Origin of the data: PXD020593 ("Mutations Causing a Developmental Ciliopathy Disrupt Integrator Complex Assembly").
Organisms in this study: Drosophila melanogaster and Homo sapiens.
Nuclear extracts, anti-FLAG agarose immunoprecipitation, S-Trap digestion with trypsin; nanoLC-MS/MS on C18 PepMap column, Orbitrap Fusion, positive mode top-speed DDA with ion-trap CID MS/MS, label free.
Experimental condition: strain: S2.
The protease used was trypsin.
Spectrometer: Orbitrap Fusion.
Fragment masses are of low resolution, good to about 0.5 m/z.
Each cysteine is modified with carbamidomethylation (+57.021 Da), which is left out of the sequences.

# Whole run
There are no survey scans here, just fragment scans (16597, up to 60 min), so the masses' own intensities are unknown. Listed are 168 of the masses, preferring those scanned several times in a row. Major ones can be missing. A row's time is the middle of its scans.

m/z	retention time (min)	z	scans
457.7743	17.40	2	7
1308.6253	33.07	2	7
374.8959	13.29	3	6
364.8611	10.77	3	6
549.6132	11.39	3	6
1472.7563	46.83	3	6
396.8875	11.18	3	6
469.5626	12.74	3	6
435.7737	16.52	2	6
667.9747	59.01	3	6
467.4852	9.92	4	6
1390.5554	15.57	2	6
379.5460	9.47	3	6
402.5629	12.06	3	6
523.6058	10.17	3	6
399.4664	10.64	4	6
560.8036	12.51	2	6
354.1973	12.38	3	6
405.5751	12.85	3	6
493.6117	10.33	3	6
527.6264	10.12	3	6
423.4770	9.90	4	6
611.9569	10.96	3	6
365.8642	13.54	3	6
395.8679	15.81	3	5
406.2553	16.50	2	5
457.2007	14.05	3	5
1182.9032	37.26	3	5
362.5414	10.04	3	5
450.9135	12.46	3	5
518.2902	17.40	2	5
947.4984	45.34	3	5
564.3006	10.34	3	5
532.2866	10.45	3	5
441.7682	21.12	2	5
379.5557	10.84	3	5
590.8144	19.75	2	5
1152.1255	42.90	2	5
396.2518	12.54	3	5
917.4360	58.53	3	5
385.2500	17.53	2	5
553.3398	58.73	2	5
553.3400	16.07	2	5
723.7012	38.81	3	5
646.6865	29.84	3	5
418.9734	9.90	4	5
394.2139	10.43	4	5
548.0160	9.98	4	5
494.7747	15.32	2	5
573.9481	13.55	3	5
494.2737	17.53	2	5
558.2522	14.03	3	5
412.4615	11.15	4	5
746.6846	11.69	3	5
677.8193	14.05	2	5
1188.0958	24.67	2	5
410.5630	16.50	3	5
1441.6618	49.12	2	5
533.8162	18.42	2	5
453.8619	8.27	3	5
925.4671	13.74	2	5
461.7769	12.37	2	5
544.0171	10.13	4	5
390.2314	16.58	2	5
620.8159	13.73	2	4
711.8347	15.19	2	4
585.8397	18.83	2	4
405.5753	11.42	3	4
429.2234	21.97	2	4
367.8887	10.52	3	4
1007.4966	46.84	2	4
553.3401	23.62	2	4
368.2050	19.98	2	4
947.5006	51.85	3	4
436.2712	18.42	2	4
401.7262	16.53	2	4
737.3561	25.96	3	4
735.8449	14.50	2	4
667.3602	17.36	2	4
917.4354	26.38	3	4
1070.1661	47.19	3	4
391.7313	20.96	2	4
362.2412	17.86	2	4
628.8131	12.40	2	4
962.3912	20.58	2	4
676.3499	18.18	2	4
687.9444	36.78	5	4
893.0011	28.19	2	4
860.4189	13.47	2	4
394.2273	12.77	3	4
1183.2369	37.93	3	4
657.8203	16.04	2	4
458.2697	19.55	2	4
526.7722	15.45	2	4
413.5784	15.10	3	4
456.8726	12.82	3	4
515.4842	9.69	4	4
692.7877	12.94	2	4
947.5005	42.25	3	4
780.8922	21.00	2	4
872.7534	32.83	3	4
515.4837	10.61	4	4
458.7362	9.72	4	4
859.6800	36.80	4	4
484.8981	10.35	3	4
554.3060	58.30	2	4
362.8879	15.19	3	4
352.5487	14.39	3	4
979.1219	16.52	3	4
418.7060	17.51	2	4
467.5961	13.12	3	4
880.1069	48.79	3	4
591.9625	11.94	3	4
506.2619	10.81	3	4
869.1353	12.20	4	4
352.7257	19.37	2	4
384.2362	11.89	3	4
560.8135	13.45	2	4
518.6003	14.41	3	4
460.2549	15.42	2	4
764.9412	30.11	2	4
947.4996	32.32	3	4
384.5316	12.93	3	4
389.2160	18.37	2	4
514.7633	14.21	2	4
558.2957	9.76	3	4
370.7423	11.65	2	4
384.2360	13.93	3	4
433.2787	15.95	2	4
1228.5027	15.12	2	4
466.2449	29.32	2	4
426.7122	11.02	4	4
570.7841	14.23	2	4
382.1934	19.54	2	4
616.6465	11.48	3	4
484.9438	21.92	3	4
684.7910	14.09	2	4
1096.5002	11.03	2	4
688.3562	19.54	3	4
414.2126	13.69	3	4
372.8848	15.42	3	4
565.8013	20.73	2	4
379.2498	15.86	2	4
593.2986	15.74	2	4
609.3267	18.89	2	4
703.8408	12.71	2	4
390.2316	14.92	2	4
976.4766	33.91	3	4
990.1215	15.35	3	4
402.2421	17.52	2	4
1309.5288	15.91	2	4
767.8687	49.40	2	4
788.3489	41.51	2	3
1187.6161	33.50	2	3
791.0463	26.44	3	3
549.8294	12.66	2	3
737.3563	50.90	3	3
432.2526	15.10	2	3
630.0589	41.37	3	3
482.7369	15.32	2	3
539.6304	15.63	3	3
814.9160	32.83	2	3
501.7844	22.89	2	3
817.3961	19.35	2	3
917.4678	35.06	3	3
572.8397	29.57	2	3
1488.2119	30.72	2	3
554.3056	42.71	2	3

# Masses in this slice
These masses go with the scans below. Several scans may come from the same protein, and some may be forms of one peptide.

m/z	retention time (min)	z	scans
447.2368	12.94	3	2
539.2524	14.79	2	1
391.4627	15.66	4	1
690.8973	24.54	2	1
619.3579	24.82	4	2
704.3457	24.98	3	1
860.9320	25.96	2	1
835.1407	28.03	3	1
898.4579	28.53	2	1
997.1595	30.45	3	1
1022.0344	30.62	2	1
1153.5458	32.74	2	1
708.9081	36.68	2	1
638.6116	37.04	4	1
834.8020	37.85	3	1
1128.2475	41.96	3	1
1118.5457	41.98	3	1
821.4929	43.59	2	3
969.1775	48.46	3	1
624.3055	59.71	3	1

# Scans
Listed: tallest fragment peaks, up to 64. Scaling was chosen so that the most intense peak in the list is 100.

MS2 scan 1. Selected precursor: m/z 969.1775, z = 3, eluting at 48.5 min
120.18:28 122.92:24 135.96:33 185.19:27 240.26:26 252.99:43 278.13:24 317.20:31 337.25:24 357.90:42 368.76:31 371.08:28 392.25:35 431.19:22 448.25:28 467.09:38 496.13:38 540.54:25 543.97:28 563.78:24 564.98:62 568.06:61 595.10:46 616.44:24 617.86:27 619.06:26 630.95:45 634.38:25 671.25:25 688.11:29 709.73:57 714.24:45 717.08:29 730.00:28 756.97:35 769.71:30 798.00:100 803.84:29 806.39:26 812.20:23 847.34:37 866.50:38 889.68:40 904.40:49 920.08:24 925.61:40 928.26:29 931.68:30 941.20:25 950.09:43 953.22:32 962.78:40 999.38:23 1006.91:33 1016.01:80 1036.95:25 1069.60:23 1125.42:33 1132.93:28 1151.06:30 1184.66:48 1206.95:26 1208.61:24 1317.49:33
Rank 1: not identified

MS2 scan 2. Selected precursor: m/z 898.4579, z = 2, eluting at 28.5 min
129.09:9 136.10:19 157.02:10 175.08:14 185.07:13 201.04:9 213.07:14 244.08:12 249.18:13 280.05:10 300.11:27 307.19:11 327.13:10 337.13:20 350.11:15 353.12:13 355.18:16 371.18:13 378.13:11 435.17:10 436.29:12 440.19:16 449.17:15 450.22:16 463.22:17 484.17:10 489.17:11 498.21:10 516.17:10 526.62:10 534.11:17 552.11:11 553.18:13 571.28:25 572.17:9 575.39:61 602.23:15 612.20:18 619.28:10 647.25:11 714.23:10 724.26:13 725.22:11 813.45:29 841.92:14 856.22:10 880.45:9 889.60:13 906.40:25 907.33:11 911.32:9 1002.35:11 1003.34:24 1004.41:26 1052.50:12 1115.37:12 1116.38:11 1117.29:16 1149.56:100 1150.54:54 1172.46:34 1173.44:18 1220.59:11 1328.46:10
Rank 1: IGPSIGVGGFGEIYAACK - 0.99
Peak assignments:
m/z 1172.46: y11+
m/z 813.45: y16++
m/z 337.13: b4-H2O+
m/z 136.10: imm Y
m/z 1173.44: y11+ isotope
m/z 612.20: y5+
m/z 355.18: b4+
m/z 450.22: b5-H2O+
m/z 440.19: a5+
m/z 449.17: y4+
m/z 841.92: y17++
m/z 889.60: prec-H2O++
m/z 1115.37: y10+
m/z 307.19: y2+
m/z 378.13: y3+
m/z 1328.46: y13+
m/z 327.13: a4+
m/z 911.32: y8+
m/z 129.09: y1-H2O+

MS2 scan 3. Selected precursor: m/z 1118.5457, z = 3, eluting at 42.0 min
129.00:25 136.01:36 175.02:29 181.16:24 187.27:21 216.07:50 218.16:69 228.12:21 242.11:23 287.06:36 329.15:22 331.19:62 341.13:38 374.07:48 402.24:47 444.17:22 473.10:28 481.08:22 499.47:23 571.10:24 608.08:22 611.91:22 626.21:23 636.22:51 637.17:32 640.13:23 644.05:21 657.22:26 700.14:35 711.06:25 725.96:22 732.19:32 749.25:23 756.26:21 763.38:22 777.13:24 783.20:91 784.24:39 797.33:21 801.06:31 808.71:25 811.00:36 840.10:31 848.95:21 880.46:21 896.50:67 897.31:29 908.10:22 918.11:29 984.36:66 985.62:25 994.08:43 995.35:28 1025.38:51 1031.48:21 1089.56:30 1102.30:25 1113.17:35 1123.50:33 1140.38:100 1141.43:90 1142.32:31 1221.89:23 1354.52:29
Rank 1: TNASSSYETATDTSLSGTLLNVDELFYAAIAK - 0.90
Peak assignments:
m/z 1140.38: y10+
m/z 783.20: y7+
m/z 1141.43: y10+ isotope
m/z 218.16: y2+
m/z 896.50: y8+
m/z 331.19: y3+
m/z 1025.38: y9+
m/z 636.22: y6+
m/z 216.07: b2+
m/z 374.07: b4+
m/z 402.24: y4+
m/z 784.24: y7+ isotope
m/z 136.01: imm Y
m/z 287.06: b3+
m/z 840.10: b8+
m/z 897.31: y8+ isotope
m/z 473.10: y5+
m/z 995.35: b10-NH3+
m/z 129.00: y1-H2O+
m/z 808.71: b16++
m/z 711.06: b7+
m/z 444.17: b5-NH3+

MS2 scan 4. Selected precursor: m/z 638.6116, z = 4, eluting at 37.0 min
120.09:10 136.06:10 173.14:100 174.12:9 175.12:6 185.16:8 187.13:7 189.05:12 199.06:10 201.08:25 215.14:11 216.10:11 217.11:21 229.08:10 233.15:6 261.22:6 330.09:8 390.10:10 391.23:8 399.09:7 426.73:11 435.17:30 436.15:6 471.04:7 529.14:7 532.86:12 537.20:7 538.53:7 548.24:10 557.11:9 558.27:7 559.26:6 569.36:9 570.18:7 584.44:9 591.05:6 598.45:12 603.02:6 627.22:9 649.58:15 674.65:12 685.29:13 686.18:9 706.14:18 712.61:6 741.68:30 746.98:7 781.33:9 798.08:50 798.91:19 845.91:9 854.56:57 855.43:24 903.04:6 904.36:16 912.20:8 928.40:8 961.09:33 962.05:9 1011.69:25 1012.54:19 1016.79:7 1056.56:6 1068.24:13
Rank 1: SLSELTNVILALLQKQDHIPYR - 0.99
Peak assignments:
m/z 173.14: a2+
m/z 854.56: y14++
m/z 798.08: y13++
m/z 961.09: y16++
m/z 435.17: y3+
m/z 741.68: y12++
m/z 1011.69: y17++
m/z 201.08: b2+
m/z 706.14: y11++
m/z 904.36: y15++
m/z 649.58: y10++
m/z 685.29: y5+
m/z 1068.24: y18++
m/z 136.06: imm Y
m/z 548.24: y4+
m/z 928.40: y7+
m/z 471.04: y11+++
m/z 399.09: b4-H2O+
m/z 1056.56: y8+
m/z 436.15: y3+ isotope
m/z 712.61: y18+++

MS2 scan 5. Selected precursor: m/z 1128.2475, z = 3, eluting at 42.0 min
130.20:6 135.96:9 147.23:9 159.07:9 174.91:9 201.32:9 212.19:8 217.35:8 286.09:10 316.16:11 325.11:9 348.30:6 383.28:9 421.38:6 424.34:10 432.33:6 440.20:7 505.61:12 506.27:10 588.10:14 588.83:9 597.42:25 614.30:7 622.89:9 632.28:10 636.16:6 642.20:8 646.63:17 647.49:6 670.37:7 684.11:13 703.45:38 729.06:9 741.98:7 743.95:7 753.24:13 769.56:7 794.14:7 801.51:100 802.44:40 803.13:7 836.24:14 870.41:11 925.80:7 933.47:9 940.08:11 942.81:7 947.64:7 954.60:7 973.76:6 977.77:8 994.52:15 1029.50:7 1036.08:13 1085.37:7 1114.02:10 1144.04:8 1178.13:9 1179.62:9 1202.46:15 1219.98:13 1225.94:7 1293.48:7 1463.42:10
Rank 1: no peptide assigned

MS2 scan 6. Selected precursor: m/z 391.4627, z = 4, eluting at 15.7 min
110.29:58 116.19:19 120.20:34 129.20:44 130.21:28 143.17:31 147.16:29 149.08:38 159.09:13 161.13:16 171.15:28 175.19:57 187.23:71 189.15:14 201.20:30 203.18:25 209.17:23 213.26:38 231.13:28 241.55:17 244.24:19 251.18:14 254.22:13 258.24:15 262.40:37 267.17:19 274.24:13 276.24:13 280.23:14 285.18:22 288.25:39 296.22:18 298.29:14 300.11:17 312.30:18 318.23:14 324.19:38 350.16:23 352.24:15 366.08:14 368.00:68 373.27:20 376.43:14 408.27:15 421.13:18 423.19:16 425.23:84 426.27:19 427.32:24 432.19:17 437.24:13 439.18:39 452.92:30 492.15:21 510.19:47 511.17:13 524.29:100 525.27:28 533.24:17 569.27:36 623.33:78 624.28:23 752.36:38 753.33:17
Rank 1: TEHAALSTEVVHLR - 0.99
Peak assignments:
m/z 524.29: y4+
m/z 425.23: y3+
m/z 623.33: y5+ or b6+
m/z 368.00: b3+
m/z 175.19: y1+
m/z 510.19: b5+
m/z 439.18: b4+
m/z 288.25: y2+
m/z 213.26: y3++
m/z 752.36: y6+
m/z 231.13: b2+
m/z 525.27: y4+ isotope
m/z 427.32: y7++
m/z 350.16: b3-H2O+
m/z 492.15: b5-H2O+
m/z 426.27: y3+ isotope
m/z 312.30: b6++ or y5++
m/z 421.13: b4-H2O+
m/z 753.33: y6+ isotope
m/z 511.17: b5+ isotope

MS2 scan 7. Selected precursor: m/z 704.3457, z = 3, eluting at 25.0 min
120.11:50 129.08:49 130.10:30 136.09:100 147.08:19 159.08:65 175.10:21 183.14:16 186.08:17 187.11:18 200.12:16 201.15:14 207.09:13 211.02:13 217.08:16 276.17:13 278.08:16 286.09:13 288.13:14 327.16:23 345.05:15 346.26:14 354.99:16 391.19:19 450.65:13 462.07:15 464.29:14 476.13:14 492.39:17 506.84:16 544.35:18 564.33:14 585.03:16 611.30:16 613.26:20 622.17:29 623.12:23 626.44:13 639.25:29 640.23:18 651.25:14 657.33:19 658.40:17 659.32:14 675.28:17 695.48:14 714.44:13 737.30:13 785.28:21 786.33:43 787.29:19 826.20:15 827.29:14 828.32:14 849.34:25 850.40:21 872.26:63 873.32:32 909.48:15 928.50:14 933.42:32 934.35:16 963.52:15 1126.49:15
Rank 1: ILHQFPLYNISYCADEK - 0.99
Peak assignments:
m/z 136.09: imm Y
m/z 872.26: y7+
m/z 120.11: imm F
m/z 129.08: y1-H2O+
m/z 873.32: y7+ isotope
m/z 639.25: b5+
m/z 622.17: y5+
m/z 849.34: b7+
m/z 785.28: y6+
m/z 391.19: y3+
m/z 147.08: y1+
m/z 506.84: b8++
m/z 611.30: a5+ or b10-H2O++
m/z 462.07: y4+
m/z 1126.49: b9+
m/z 909.48: b15-H2O++
m/z 276.17: y2+

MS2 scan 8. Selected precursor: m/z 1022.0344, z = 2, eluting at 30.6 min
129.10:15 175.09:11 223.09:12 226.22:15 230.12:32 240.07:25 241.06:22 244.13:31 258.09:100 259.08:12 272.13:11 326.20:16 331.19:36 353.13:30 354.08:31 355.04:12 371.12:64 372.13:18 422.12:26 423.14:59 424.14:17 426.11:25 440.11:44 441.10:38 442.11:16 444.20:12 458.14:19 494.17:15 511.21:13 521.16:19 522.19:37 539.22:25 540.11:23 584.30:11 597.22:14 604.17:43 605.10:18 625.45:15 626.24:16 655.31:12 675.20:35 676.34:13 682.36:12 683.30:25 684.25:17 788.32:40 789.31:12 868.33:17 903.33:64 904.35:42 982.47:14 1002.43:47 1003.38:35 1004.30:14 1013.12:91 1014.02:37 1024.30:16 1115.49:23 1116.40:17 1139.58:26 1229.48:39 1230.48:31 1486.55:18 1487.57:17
Rank 1: QEISVGSINLVDLAGSESPK - 0.99
Peak assignments:
m/z 258.09: b2+
m/z 1013.12: prec-H2O++
m/z 903.33: y9+
m/z 371.12: b3+
m/z 1002.43: y10+
m/z 440.11: b4-H2O+
m/z 604.17: y6+
m/z 904.35: y9+ isotope
m/z 788.32: y8+
m/z 1229.48: y12+
m/z 331.19: y3+
m/z 675.20: y7+
m/z 1003.38: y10+ isotope
m/z 230.12: a2+
m/z 1230.48: y12+ isotope
m/z 244.13: y2+
m/z 354.08: b3-NH3+
m/z 353.13: b3-H2O+
m/z 683.30: b7-H2O+
m/z 539.22: b5-H2O+
m/z 240.07: b2-H2O+
m/z 1115.49: y11+
m/z 458.14: b4+
m/z 372.13: b3+ isotope
m/z 1486.55: y15+
m/z 605.10: y6+ isotope
m/z 1487.57: y15+ isotope
m/z 1116.40: y11+ isotope
m/z 129.10: y1-H2O+
m/z 597.22: b6-NH3+
m/z 676.34: y7+ isotope
m/z 789.31: y8+ isotope

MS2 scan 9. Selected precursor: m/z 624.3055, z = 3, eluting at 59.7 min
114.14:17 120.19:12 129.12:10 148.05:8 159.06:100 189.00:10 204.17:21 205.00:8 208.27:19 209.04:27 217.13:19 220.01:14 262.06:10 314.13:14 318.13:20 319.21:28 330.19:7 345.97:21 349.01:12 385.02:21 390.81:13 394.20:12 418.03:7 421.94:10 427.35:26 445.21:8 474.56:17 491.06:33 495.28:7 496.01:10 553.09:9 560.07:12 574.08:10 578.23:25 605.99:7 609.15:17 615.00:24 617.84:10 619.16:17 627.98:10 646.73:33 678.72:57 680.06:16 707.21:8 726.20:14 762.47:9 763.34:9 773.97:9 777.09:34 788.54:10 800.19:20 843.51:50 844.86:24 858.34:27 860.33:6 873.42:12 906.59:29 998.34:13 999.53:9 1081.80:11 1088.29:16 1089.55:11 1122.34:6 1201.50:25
Rank 1: no reliable match

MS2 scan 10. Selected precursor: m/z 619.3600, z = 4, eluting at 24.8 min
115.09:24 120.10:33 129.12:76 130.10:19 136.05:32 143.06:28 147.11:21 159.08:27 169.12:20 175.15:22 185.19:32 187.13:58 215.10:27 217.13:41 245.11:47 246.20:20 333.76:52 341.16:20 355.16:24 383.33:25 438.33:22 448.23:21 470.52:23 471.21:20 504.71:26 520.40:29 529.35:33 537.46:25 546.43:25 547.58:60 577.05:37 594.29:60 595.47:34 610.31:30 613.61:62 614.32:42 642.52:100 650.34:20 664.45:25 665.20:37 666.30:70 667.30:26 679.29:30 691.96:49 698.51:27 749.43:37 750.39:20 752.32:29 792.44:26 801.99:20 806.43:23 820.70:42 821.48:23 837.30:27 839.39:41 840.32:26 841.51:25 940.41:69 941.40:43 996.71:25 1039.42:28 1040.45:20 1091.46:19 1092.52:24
Rank 1: AAIVKPVIANDVMLVTSSAPRPPK - 0.99
Peak assignments:
m/z 642.52: y12++
m/z 940.41: y9+
m/z 594.29: y5+
m/z 691.96: y13++
m/z 941.40: y9+ isotope
m/z 839.39: y8+
m/z 665.20: y6+
m/z 749.43: y14++
m/z 679.29: b7+
m/z 752.32: y7+
m/z 520.40: y10++
m/z 143.06: b2+
m/z 1039.42: y10+
m/z 792.44: b8+
m/z 840.32: y8+ isotope
m/z 996.71: y19++
m/z 355.16: b4+
m/z 1092.52: b11+
m/z 115.09: a2+
m/z 806.43: y15++
m/z 147.11: y1+
m/z 1040.45: y10+ isotope
m/z 801.99: y23+++
m/z 341.16: y3+

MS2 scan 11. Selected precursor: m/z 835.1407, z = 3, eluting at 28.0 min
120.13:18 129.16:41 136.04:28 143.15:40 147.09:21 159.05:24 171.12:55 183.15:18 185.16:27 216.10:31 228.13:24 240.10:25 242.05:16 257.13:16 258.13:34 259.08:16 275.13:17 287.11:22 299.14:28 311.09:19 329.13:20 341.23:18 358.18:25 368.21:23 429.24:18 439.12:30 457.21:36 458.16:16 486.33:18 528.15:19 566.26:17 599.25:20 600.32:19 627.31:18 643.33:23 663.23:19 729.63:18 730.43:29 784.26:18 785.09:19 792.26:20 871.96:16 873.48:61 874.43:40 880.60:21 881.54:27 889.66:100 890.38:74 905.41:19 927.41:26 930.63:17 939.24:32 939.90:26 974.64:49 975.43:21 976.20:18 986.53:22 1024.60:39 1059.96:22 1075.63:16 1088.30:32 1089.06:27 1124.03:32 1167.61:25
Rank 1: VASAGAVAVPIHTSQQLPLFQLQK - 0.99
Peak assignments:
m/z 889.66: y15++
m/z 873.48: y7+
m/z 171.12: b2+
m/z 974.64: y17++
m/z 129.16: y1-H2O+
m/z 143.15: a2+
m/z 874.43: y7+ isotope
m/z 457.21: b6+
m/z 258.13: b3+
m/z 1124.03: y21++
m/z 939.24: y16++
m/z 1088.30: y20++
m/z 439.12: b6-H2O+
m/z 240.10: b3-H2O+
m/z 1167.61: y22++
m/z 358.18: a5+
m/z 368.21: b5-H2O+
m/z 1059.96: y19++
m/z 986.53: y8+
m/z 147.09: y1+
m/z 329.13: b4+
m/z 663.23: y5+
m/z 311.09: b4-H2O+
m/z 120.13: imm F
m/z 429.24: a6+
m/z 627.31: b8+
m/z 275.13: y2+
m/z 257.13: y2-H2O+

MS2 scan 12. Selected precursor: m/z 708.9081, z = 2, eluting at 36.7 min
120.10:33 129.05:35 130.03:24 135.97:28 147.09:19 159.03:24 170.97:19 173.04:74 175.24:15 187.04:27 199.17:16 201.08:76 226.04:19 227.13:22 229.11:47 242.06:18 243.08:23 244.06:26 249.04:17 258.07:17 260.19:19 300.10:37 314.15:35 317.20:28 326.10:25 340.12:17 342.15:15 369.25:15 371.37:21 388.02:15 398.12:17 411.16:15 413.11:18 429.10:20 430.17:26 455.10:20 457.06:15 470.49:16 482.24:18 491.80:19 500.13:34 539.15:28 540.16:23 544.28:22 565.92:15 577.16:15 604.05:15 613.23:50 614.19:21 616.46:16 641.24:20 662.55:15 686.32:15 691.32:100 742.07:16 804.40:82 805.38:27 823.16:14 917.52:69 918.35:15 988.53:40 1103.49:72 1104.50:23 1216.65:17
Rank 1: AELDALLFNLGIK - 0.99
Peak assignments:
m/z 691.32: y6+
m/z 804.40: y7+
m/z 201.08: b2+
m/z 173.04: a2+
m/z 1103.49: y10+
m/z 917.52: y8+
m/z 613.23: b6+
m/z 988.53: y9+
m/z 300.10: y3-NH3+
m/z 314.15: b3+
m/z 129.05: y1-H2O+
m/z 500.13: b5+
m/z 120.10: imm F
m/z 317.20: y3+
m/z 805.38: y7+ isotope
m/z 430.17: y4+
m/z 243.08: y2-NH3+
m/z 1104.50: y10+ isotope
m/z 544.28: y5+
m/z 614.19: b6+ isotope
m/z 429.10: b4+
m/z 147.09: y1+
m/z 260.19: y2+
m/z 242.06: y2-H2O+
m/z 1216.65: y11+
m/z 918.35: y8+ isotope
m/z 411.16: b4-H2O+

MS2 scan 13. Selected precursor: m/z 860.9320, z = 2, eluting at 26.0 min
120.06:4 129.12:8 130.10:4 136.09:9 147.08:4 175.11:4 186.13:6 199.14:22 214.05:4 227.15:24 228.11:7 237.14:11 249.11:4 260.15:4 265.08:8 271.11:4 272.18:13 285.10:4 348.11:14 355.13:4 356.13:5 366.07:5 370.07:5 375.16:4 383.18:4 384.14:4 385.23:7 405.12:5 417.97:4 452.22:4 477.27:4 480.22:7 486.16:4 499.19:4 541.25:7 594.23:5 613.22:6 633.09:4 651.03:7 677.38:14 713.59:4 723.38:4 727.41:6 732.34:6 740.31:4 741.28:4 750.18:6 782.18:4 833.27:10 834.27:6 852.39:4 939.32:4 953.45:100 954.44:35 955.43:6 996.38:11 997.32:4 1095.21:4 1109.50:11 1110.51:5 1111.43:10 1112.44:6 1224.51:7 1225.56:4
Rank 1: TYTMDGVPESVGVIPR - 0.99
Peak assignments:
m/z 953.45: y9+
m/z 954.44: y9+ isotope
m/z 348.11: b3-H2O+
m/z 272.18: y2+
m/z 1109.50: y11+
m/z 237.14: a2+
m/z 136.09: imm Y
m/z 265.08: b2+
m/z 541.25: y5+
m/z 1224.51: y12+
m/z 385.23: y3+
m/z 727.41: y7+
m/z 750.18: b7-H2O+
m/z 594.23: b5-H2O+
m/z 1110.51: y11+ isotope
m/z 366.07: b3+
m/z 175.11: y1+
m/z 477.27: y9++
m/z 740.31: a7+
m/z 1225.56: y12+ isotope

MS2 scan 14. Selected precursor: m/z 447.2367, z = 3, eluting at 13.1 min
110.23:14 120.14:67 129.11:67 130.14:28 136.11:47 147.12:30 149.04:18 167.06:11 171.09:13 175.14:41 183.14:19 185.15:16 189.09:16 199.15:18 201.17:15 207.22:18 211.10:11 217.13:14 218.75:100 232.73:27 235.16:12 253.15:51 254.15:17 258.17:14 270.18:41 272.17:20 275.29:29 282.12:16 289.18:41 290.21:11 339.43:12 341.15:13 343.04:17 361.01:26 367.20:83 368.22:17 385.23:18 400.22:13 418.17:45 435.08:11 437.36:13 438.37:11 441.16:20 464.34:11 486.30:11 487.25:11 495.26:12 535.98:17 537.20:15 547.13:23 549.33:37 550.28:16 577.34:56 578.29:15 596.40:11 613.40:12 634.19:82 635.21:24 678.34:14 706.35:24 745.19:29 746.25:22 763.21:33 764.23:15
Rank 1: IRPPLESEENR - 0.99
Peak assignments:
m/z 367.20: b3+
m/z 634.19: y5+
m/z 577.34: b5+
m/z 253.15: b2-NH3+
m/z 418.17: y3+
m/z 175.14: y1+
m/z 289.18: y2+ or b5++
m/z 270.18: b2+
m/z 763.21: y6+
m/z 232.73: b4++
m/z 635.21: y5+ isotope
m/z 706.35: b6+
m/z 547.13: y4+
m/z 535.98: y9++
m/z 368.22: b3+ isotope
m/z 578.29: b5+ isotope
m/z 764.23: y6+ isotope
m/z 464.34: b4+

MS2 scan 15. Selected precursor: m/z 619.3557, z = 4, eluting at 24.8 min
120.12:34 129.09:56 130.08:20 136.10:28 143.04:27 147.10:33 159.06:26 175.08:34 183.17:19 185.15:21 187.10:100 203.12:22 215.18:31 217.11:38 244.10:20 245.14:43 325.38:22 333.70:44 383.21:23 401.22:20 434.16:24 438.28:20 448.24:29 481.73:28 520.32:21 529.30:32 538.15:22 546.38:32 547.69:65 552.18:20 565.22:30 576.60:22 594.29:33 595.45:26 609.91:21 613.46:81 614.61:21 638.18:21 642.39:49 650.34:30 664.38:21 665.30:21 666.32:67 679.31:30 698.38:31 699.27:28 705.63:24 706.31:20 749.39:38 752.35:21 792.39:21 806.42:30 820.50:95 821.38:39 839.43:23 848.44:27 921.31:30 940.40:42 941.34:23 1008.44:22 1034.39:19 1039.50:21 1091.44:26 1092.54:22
Same precursor as scan 10 and at about the same time. Shared peaks include that scan's y7+, y8+, y9+, y10+, y10++, y12++, y14++ and y15++.
Rank 1: AAIVKPVIANDVMLVTSSAPRPPK - 0.90
Peak assignments:
m/z 129.09: y1-H2O+
m/z 642.39: y12++
m/z 940.40: y9+
m/z 749.39: y14++
m/z 147.10: y1+
m/z 594.29: y5+
m/z 806.42: y15++
m/z 679.31: b7+
m/z 143.04: b2+
m/z 941.34: y9+ isotope
m/z 839.43: y8+
m/z 665.30: y6+
m/z 752.35: y7+
m/z 1039.50: y10+
m/z 520.32: y10++
m/z 792.39: b8+
m/z 244.10: y2+

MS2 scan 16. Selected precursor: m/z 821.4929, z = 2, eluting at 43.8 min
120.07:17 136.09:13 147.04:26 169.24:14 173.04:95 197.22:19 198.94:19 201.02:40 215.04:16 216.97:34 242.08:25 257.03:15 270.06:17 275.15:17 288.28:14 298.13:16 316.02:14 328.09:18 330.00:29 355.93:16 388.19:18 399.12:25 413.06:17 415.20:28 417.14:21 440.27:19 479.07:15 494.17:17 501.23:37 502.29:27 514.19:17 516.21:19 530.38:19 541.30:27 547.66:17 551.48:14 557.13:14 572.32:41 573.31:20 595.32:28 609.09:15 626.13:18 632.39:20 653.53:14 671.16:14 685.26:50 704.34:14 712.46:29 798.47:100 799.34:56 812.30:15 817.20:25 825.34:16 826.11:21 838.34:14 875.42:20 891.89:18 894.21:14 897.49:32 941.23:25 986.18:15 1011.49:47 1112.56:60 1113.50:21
Rank 1: SLSELTNVILALLQK - 0.99
Peak assignments:
m/z 798.47: y7+
m/z 173.04: a2+
m/z 1112.56: y10+
m/z 799.34: y7+ isotope
m/z 685.26: y6+
m/z 1011.49: y9+
m/z 572.32: y5+
m/z 201.02: b2+
m/z 501.23: y4+
m/z 897.49: y8+
m/z 147.04: y1+
m/z 399.12: b4-H2O+
m/z 1113.50: y10+ isotope
m/z 417.14: b4+
m/z 573.31: y5+ isotope
m/z 388.19: y3+
m/z 275.15: y2+
m/z 270.06: b3-H2O+
m/z 257.03: y2-H2O+
m/z 812.30: prec-H2O++

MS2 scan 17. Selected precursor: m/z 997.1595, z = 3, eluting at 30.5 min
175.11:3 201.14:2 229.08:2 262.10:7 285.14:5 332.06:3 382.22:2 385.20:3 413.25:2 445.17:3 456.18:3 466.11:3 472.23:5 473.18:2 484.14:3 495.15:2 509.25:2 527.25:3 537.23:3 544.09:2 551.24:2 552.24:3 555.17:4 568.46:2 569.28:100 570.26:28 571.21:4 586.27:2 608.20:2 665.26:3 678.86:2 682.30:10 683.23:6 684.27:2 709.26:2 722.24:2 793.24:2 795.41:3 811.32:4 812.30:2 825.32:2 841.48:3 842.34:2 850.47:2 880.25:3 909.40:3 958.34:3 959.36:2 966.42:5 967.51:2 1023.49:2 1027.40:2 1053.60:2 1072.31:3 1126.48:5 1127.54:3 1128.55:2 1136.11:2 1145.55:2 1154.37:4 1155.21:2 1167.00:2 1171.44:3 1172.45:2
Rank 1: AGLGGGAAGAGAFNVNAN(+0.98)QTYCGNLLPPLSR - 0.40; else AGLGGGAAGAGAFNVN(+0.98)ANQTYCGNLLPPLSR - 0.15; else AGLGGGAAGAGAFNVNANQTYCGNLLPPLSR via the M+1 peak - 0.10; else AGLGGGAAGAGAFNVNANQ(+0.98)TYCGNLLPPLSR - 0.10; else none of these - 0.25
Peak assignments, assuming the first:
m/z 569.28: y5+
m/z 570.26: y5+ isotope
m/z 682.30: y6+
m/z 262.10: y2+
m/z 966.42: y9+
m/z 1126.48: y10+
m/z 285.14: y5++
m/z 472.23: y4+
m/z 555.17: b8+
m/z 811.32: b12+
m/z 958.34: b13+
m/z 175.11: y1+
m/z 1127.54: y10+ isotope
m/z 456.18: a7+
m/z 1171.44: b15+
m/z 466.11: b7-H2O+
m/z 484.14: b7+
m/z 552.24: y5-NH3+
m/z 795.41: y7+
m/z 1072.31: b14+
m/z 909.40: y8+
m/z 551.24: y5-H2O+
m/z 678.86: b17++
m/z 1172.45: b15+ isotope
m/z 586.27: b15++
m/z 413.25: b6+
m/z 812.30: b12+ isotope
m/z 967.51: y9+ isotope
m/z 959.36: b13+ isotope
m/z 473.18: y4+ isotope

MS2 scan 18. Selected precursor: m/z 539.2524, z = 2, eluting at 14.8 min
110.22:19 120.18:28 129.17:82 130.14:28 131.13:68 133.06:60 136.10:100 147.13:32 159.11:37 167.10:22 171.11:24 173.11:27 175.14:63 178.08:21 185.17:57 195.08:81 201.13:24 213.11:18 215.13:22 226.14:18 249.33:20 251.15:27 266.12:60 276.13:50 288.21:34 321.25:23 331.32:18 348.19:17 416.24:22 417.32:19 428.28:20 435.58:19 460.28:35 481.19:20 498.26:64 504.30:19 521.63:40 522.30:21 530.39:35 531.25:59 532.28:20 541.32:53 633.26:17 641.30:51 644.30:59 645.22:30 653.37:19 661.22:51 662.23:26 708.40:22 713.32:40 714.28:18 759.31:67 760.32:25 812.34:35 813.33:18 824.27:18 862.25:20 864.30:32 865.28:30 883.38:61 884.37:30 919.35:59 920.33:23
Rank 1: SACDINELR - 0.98
Peak assignments:
m/z 131.13: a2+
m/z 759.31: y6+
m/z 175.14: y1+
m/z 266.12: y4++
m/z 919.35: y7+
m/z 531.25: y4+
m/z 644.30: y5+
m/z 661.22: b6+
m/z 159.11: b2+
m/z 460.28: y7++
m/z 530.39: prec-H2O++
m/z 288.21: y2+
m/z 645.22: y5+ isotope
m/z 662.23: b6+ isotope
m/z 760.32: y6+ isotope
m/z 920.33: y7+ isotope
m/z 532.28: y4+ isotope
m/z 633.26: a6+

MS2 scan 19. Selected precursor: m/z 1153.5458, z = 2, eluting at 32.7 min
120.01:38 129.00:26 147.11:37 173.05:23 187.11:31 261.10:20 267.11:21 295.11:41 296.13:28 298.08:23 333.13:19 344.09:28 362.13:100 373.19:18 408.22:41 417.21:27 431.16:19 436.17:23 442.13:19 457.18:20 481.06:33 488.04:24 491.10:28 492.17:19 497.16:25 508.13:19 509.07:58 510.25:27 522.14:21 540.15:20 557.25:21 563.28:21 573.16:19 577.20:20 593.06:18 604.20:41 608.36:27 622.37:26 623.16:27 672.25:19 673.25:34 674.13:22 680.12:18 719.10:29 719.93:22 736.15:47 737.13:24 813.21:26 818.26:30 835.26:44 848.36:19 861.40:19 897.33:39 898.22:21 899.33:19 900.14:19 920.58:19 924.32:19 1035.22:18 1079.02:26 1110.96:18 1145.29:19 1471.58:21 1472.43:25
Rank 1: TLM(+15.99)FINVSPFQDCFQESVK - 0.99
Peak assignments:
m/z 362.13: b3+
m/z 509.07: b4+
m/z 736.15: b6+ or y12++
m/z 835.26: b7+
m/z 604.20: b5-H2O+
m/z 897.33: y7+
m/z 120.01: imm F
m/z 147.11: y1+
m/z 481.06: a4+
m/z 187.11: a2+
m/z 818.26: b7-NH3+
m/z 719.10: b6-NH3+
m/z 344.09: b3-H2O+
m/z 491.10: b4-H2O+
m/z 129.00: y1-H2O+
m/z 622.37: b5+
m/z 1471.58: y12+
m/z 898.22: y7+ isotope
m/z 573.16: y5-NH3+
m/z 333.13: y3+

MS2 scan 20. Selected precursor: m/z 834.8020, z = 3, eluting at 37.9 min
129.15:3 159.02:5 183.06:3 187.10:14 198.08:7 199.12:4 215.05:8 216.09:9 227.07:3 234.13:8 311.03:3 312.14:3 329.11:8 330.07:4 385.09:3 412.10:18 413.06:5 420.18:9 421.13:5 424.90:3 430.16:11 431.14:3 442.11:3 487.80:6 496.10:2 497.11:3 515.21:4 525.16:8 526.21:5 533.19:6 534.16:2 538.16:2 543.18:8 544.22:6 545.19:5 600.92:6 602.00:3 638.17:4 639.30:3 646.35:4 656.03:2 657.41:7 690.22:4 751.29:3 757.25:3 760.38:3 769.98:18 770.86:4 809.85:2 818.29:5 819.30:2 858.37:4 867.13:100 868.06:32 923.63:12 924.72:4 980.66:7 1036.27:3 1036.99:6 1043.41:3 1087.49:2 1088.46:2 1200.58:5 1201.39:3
Rank 1: no confident match

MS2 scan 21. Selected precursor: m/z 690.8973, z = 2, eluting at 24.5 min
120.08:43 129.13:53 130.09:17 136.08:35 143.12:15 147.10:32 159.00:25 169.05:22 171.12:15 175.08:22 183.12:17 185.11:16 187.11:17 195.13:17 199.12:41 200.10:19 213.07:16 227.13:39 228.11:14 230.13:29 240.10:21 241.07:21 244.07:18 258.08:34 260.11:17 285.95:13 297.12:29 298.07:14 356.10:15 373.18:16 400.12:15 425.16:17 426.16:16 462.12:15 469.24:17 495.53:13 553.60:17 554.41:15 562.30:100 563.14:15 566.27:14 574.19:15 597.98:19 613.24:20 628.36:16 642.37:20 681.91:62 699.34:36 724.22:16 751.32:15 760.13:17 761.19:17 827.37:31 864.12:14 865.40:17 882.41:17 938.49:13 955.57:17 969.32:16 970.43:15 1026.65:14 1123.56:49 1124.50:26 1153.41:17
Rank 1: QEPAQQAALALLK - 0.99
Peak assignments:
m/z 562.30: y11++
m/z 681.91: prec-H2O++
m/z 129.13: y1-H2O+
m/z 1123.56: y11+
m/z 699.34: y7+
m/z 258.08: b2+
m/z 147.10: y1+
m/z 827.37: y8+
m/z 230.13: a2+
m/z 1124.50: y11+ isotope
m/z 241.07: b2-NH3+
m/z 240.10: b2-H2O+
m/z 260.11: y2+
m/z 955.57: y9+
m/z 373.18: y3+
m/z 628.36: y6+
m/z 356.10: y3-NH3+
m/z 1026.65: y10+
m/z 938.49: y9-NH3+

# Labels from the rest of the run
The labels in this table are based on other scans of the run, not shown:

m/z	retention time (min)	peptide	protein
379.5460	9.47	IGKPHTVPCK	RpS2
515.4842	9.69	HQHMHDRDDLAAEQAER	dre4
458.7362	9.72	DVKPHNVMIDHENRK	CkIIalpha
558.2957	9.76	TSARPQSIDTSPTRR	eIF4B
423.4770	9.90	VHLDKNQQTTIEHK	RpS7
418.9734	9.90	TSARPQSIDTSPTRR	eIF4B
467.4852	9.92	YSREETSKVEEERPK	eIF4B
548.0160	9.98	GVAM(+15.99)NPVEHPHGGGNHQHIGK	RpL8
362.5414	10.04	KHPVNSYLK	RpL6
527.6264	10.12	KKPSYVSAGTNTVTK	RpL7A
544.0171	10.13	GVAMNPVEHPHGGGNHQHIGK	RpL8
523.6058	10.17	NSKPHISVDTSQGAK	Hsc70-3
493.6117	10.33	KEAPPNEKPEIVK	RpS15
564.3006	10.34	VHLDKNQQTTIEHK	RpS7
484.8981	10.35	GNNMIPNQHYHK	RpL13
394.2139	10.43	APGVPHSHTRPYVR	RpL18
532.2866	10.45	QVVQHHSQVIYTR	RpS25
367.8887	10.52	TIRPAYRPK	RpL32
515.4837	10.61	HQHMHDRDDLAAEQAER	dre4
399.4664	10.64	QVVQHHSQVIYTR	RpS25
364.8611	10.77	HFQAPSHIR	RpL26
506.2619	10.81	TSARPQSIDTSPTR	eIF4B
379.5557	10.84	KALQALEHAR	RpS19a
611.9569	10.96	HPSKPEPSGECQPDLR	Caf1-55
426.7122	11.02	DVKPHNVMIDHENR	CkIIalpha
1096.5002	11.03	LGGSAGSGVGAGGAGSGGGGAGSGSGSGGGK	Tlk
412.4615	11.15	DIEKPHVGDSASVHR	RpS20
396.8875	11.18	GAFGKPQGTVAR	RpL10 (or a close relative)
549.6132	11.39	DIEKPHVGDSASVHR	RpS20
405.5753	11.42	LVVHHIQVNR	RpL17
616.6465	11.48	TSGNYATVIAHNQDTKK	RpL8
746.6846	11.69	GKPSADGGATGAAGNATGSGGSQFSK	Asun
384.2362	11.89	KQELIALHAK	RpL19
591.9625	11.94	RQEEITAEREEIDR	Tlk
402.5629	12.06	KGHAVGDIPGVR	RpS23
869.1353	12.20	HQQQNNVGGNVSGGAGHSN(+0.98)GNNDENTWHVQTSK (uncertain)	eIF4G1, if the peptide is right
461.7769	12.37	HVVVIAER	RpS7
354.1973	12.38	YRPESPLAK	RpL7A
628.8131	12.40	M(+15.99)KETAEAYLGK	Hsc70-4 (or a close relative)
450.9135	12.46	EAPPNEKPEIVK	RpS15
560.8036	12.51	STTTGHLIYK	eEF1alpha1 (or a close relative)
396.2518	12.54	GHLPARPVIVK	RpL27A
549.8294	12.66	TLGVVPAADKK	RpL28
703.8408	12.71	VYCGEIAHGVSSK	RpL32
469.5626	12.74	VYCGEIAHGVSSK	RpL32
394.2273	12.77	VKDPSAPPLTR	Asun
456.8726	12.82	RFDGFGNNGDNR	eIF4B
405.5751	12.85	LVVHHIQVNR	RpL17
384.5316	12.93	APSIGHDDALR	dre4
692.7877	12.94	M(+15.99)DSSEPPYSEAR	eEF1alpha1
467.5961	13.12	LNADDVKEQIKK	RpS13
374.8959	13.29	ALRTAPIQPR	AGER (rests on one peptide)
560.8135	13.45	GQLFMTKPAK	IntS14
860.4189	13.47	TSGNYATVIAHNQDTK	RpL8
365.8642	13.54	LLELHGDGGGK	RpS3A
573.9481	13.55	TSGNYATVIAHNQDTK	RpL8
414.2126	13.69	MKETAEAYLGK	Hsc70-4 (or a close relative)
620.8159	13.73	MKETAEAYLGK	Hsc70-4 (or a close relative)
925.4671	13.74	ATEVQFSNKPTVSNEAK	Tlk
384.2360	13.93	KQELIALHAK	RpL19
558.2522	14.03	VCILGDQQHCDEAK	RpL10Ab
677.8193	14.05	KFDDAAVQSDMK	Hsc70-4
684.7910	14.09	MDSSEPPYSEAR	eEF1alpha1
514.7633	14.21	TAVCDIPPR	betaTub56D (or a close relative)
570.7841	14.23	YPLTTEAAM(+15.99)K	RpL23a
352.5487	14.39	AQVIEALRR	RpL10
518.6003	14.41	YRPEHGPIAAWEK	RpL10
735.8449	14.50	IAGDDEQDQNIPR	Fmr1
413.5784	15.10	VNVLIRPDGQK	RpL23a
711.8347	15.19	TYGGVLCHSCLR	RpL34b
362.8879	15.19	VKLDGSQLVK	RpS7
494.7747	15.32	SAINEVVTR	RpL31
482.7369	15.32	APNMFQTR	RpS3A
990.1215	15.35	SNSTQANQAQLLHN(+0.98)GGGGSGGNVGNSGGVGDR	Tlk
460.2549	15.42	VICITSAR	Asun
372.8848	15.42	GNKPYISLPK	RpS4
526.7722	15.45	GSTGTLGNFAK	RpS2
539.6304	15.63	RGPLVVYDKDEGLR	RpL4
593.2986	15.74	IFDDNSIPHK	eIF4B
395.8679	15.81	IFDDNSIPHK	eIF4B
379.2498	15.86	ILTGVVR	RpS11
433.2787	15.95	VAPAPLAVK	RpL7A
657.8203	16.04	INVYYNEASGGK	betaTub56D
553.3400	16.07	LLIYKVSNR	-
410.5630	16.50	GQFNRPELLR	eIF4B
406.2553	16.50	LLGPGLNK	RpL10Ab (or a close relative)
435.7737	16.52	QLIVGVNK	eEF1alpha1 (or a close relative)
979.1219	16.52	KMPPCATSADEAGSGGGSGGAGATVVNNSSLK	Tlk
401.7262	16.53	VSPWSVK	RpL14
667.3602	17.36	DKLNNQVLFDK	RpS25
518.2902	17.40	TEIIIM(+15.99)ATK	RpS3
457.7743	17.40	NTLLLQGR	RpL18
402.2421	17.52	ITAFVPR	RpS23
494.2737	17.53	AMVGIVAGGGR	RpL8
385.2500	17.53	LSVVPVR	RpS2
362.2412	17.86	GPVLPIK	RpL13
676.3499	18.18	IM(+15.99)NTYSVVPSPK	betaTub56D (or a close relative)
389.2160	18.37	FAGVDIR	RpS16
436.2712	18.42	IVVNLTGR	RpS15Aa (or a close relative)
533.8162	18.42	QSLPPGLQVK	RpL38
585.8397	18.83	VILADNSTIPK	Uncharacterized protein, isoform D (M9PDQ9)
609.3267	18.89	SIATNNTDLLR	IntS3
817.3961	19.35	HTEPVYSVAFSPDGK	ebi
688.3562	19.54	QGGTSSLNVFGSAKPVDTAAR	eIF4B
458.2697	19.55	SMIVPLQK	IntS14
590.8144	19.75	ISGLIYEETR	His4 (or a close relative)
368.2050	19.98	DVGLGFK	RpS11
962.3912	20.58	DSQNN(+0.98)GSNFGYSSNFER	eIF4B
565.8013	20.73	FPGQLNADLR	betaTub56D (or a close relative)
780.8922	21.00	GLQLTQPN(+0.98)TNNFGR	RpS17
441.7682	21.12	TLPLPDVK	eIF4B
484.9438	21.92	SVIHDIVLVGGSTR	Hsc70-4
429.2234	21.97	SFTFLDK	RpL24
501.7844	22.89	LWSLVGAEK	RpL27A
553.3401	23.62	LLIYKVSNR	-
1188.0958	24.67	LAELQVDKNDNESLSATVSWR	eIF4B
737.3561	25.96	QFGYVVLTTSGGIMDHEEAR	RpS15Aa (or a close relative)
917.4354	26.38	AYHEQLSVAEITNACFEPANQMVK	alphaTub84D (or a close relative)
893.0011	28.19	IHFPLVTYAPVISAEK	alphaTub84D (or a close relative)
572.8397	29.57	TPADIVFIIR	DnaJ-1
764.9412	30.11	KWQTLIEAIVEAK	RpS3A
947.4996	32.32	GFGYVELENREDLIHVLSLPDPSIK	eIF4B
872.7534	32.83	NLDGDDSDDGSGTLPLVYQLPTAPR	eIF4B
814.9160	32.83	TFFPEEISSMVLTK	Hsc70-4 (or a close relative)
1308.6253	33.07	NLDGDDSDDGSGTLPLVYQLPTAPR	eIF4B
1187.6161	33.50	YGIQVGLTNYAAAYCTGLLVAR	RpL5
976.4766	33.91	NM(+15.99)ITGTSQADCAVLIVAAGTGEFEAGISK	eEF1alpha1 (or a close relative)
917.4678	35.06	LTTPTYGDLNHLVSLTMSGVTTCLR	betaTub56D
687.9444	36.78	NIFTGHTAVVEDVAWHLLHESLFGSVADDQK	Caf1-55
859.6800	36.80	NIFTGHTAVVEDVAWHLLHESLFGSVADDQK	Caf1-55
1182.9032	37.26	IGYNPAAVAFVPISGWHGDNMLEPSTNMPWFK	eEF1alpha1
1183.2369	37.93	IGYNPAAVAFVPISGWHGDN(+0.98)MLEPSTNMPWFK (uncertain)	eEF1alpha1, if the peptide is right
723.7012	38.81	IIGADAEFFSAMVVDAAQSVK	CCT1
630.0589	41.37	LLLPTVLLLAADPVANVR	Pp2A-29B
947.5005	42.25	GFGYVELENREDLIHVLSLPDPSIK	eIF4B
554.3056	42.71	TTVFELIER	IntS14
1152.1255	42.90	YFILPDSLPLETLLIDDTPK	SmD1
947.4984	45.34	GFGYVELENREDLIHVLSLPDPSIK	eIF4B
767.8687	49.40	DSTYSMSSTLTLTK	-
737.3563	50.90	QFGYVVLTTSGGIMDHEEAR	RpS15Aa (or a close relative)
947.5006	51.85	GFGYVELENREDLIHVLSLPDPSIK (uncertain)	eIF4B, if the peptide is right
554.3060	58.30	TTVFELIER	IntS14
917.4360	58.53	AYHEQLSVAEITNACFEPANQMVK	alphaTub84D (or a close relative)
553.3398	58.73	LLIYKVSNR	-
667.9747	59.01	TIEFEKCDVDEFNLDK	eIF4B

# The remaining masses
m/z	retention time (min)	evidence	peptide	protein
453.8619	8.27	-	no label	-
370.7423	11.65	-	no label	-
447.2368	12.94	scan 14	IRPPLESEENR	ncd
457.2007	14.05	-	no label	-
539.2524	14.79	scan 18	SACDINELR	ncd
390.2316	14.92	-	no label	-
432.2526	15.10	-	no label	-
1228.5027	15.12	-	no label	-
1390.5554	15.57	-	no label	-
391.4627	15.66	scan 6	TEHAALSTEVVHLR	ncd
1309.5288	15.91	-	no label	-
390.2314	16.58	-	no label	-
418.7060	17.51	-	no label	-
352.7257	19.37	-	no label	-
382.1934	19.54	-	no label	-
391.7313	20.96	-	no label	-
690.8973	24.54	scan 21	QEPAQQAALALLK	msi
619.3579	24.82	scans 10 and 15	AAIVKPVIANDVMLVTSSAPRPPK	gammaCOP
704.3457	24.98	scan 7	ILHQFPLYNISYCADEK	ced-6
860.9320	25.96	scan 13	TYTMDGVPESVGVIPR	ncd
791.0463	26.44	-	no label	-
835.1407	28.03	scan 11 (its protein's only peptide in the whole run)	VASAGAVAVPIHTSQQLPLFQLQK	Regulatory protein zeste (A0A0B4KEQ7) (rests on one peptide)
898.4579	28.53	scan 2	IGPSIGVGGFGEIYAACK	ball
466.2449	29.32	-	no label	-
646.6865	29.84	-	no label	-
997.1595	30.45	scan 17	AGLGGGAAGAGAFNVNAN(+0.98)QTYCGNLLPPLSR (only a guess)	ncd, if the peptide is right
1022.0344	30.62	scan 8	QEISVGSINLVDLAGSESPK	ncd
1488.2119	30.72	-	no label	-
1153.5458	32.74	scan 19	TLM(+15.99)FINVSPFQDCFQESVK	ncd
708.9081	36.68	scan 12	AELDALLFNLGIK	ced-6
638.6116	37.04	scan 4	SLSELTNVILALLQKQDHIPYR	ncd
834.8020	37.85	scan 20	no label	-
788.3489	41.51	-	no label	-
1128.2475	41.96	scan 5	no label	-
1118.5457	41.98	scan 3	TNASSSYETATDTSLSGTLLNVDELFYAAIAK	sip2
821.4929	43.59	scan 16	SLSELTNVILALLQK	ncd
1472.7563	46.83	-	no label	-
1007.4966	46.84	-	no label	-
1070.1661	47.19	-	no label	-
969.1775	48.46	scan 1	no label	-
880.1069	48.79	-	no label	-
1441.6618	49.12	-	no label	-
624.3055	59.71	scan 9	no label	-

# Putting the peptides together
- Scans 4, 6, 8, 13, 14, 16, 18 and 19: 8 peptides of Protein claret segregational (ncd, P20480). These scans cover residues 96-104, 291-304, 355-365, 441-456, 569-588, 602-623 and 641-659 of its 700 residues. Scan 17 may belong here too.
- Scans 7 and 12: 2 peptides of PTB domain-containing adapter protein ced-6 (ced-6, Q7JUY7). These scans cover residues 154-170 and 280-292 of its 517 residues.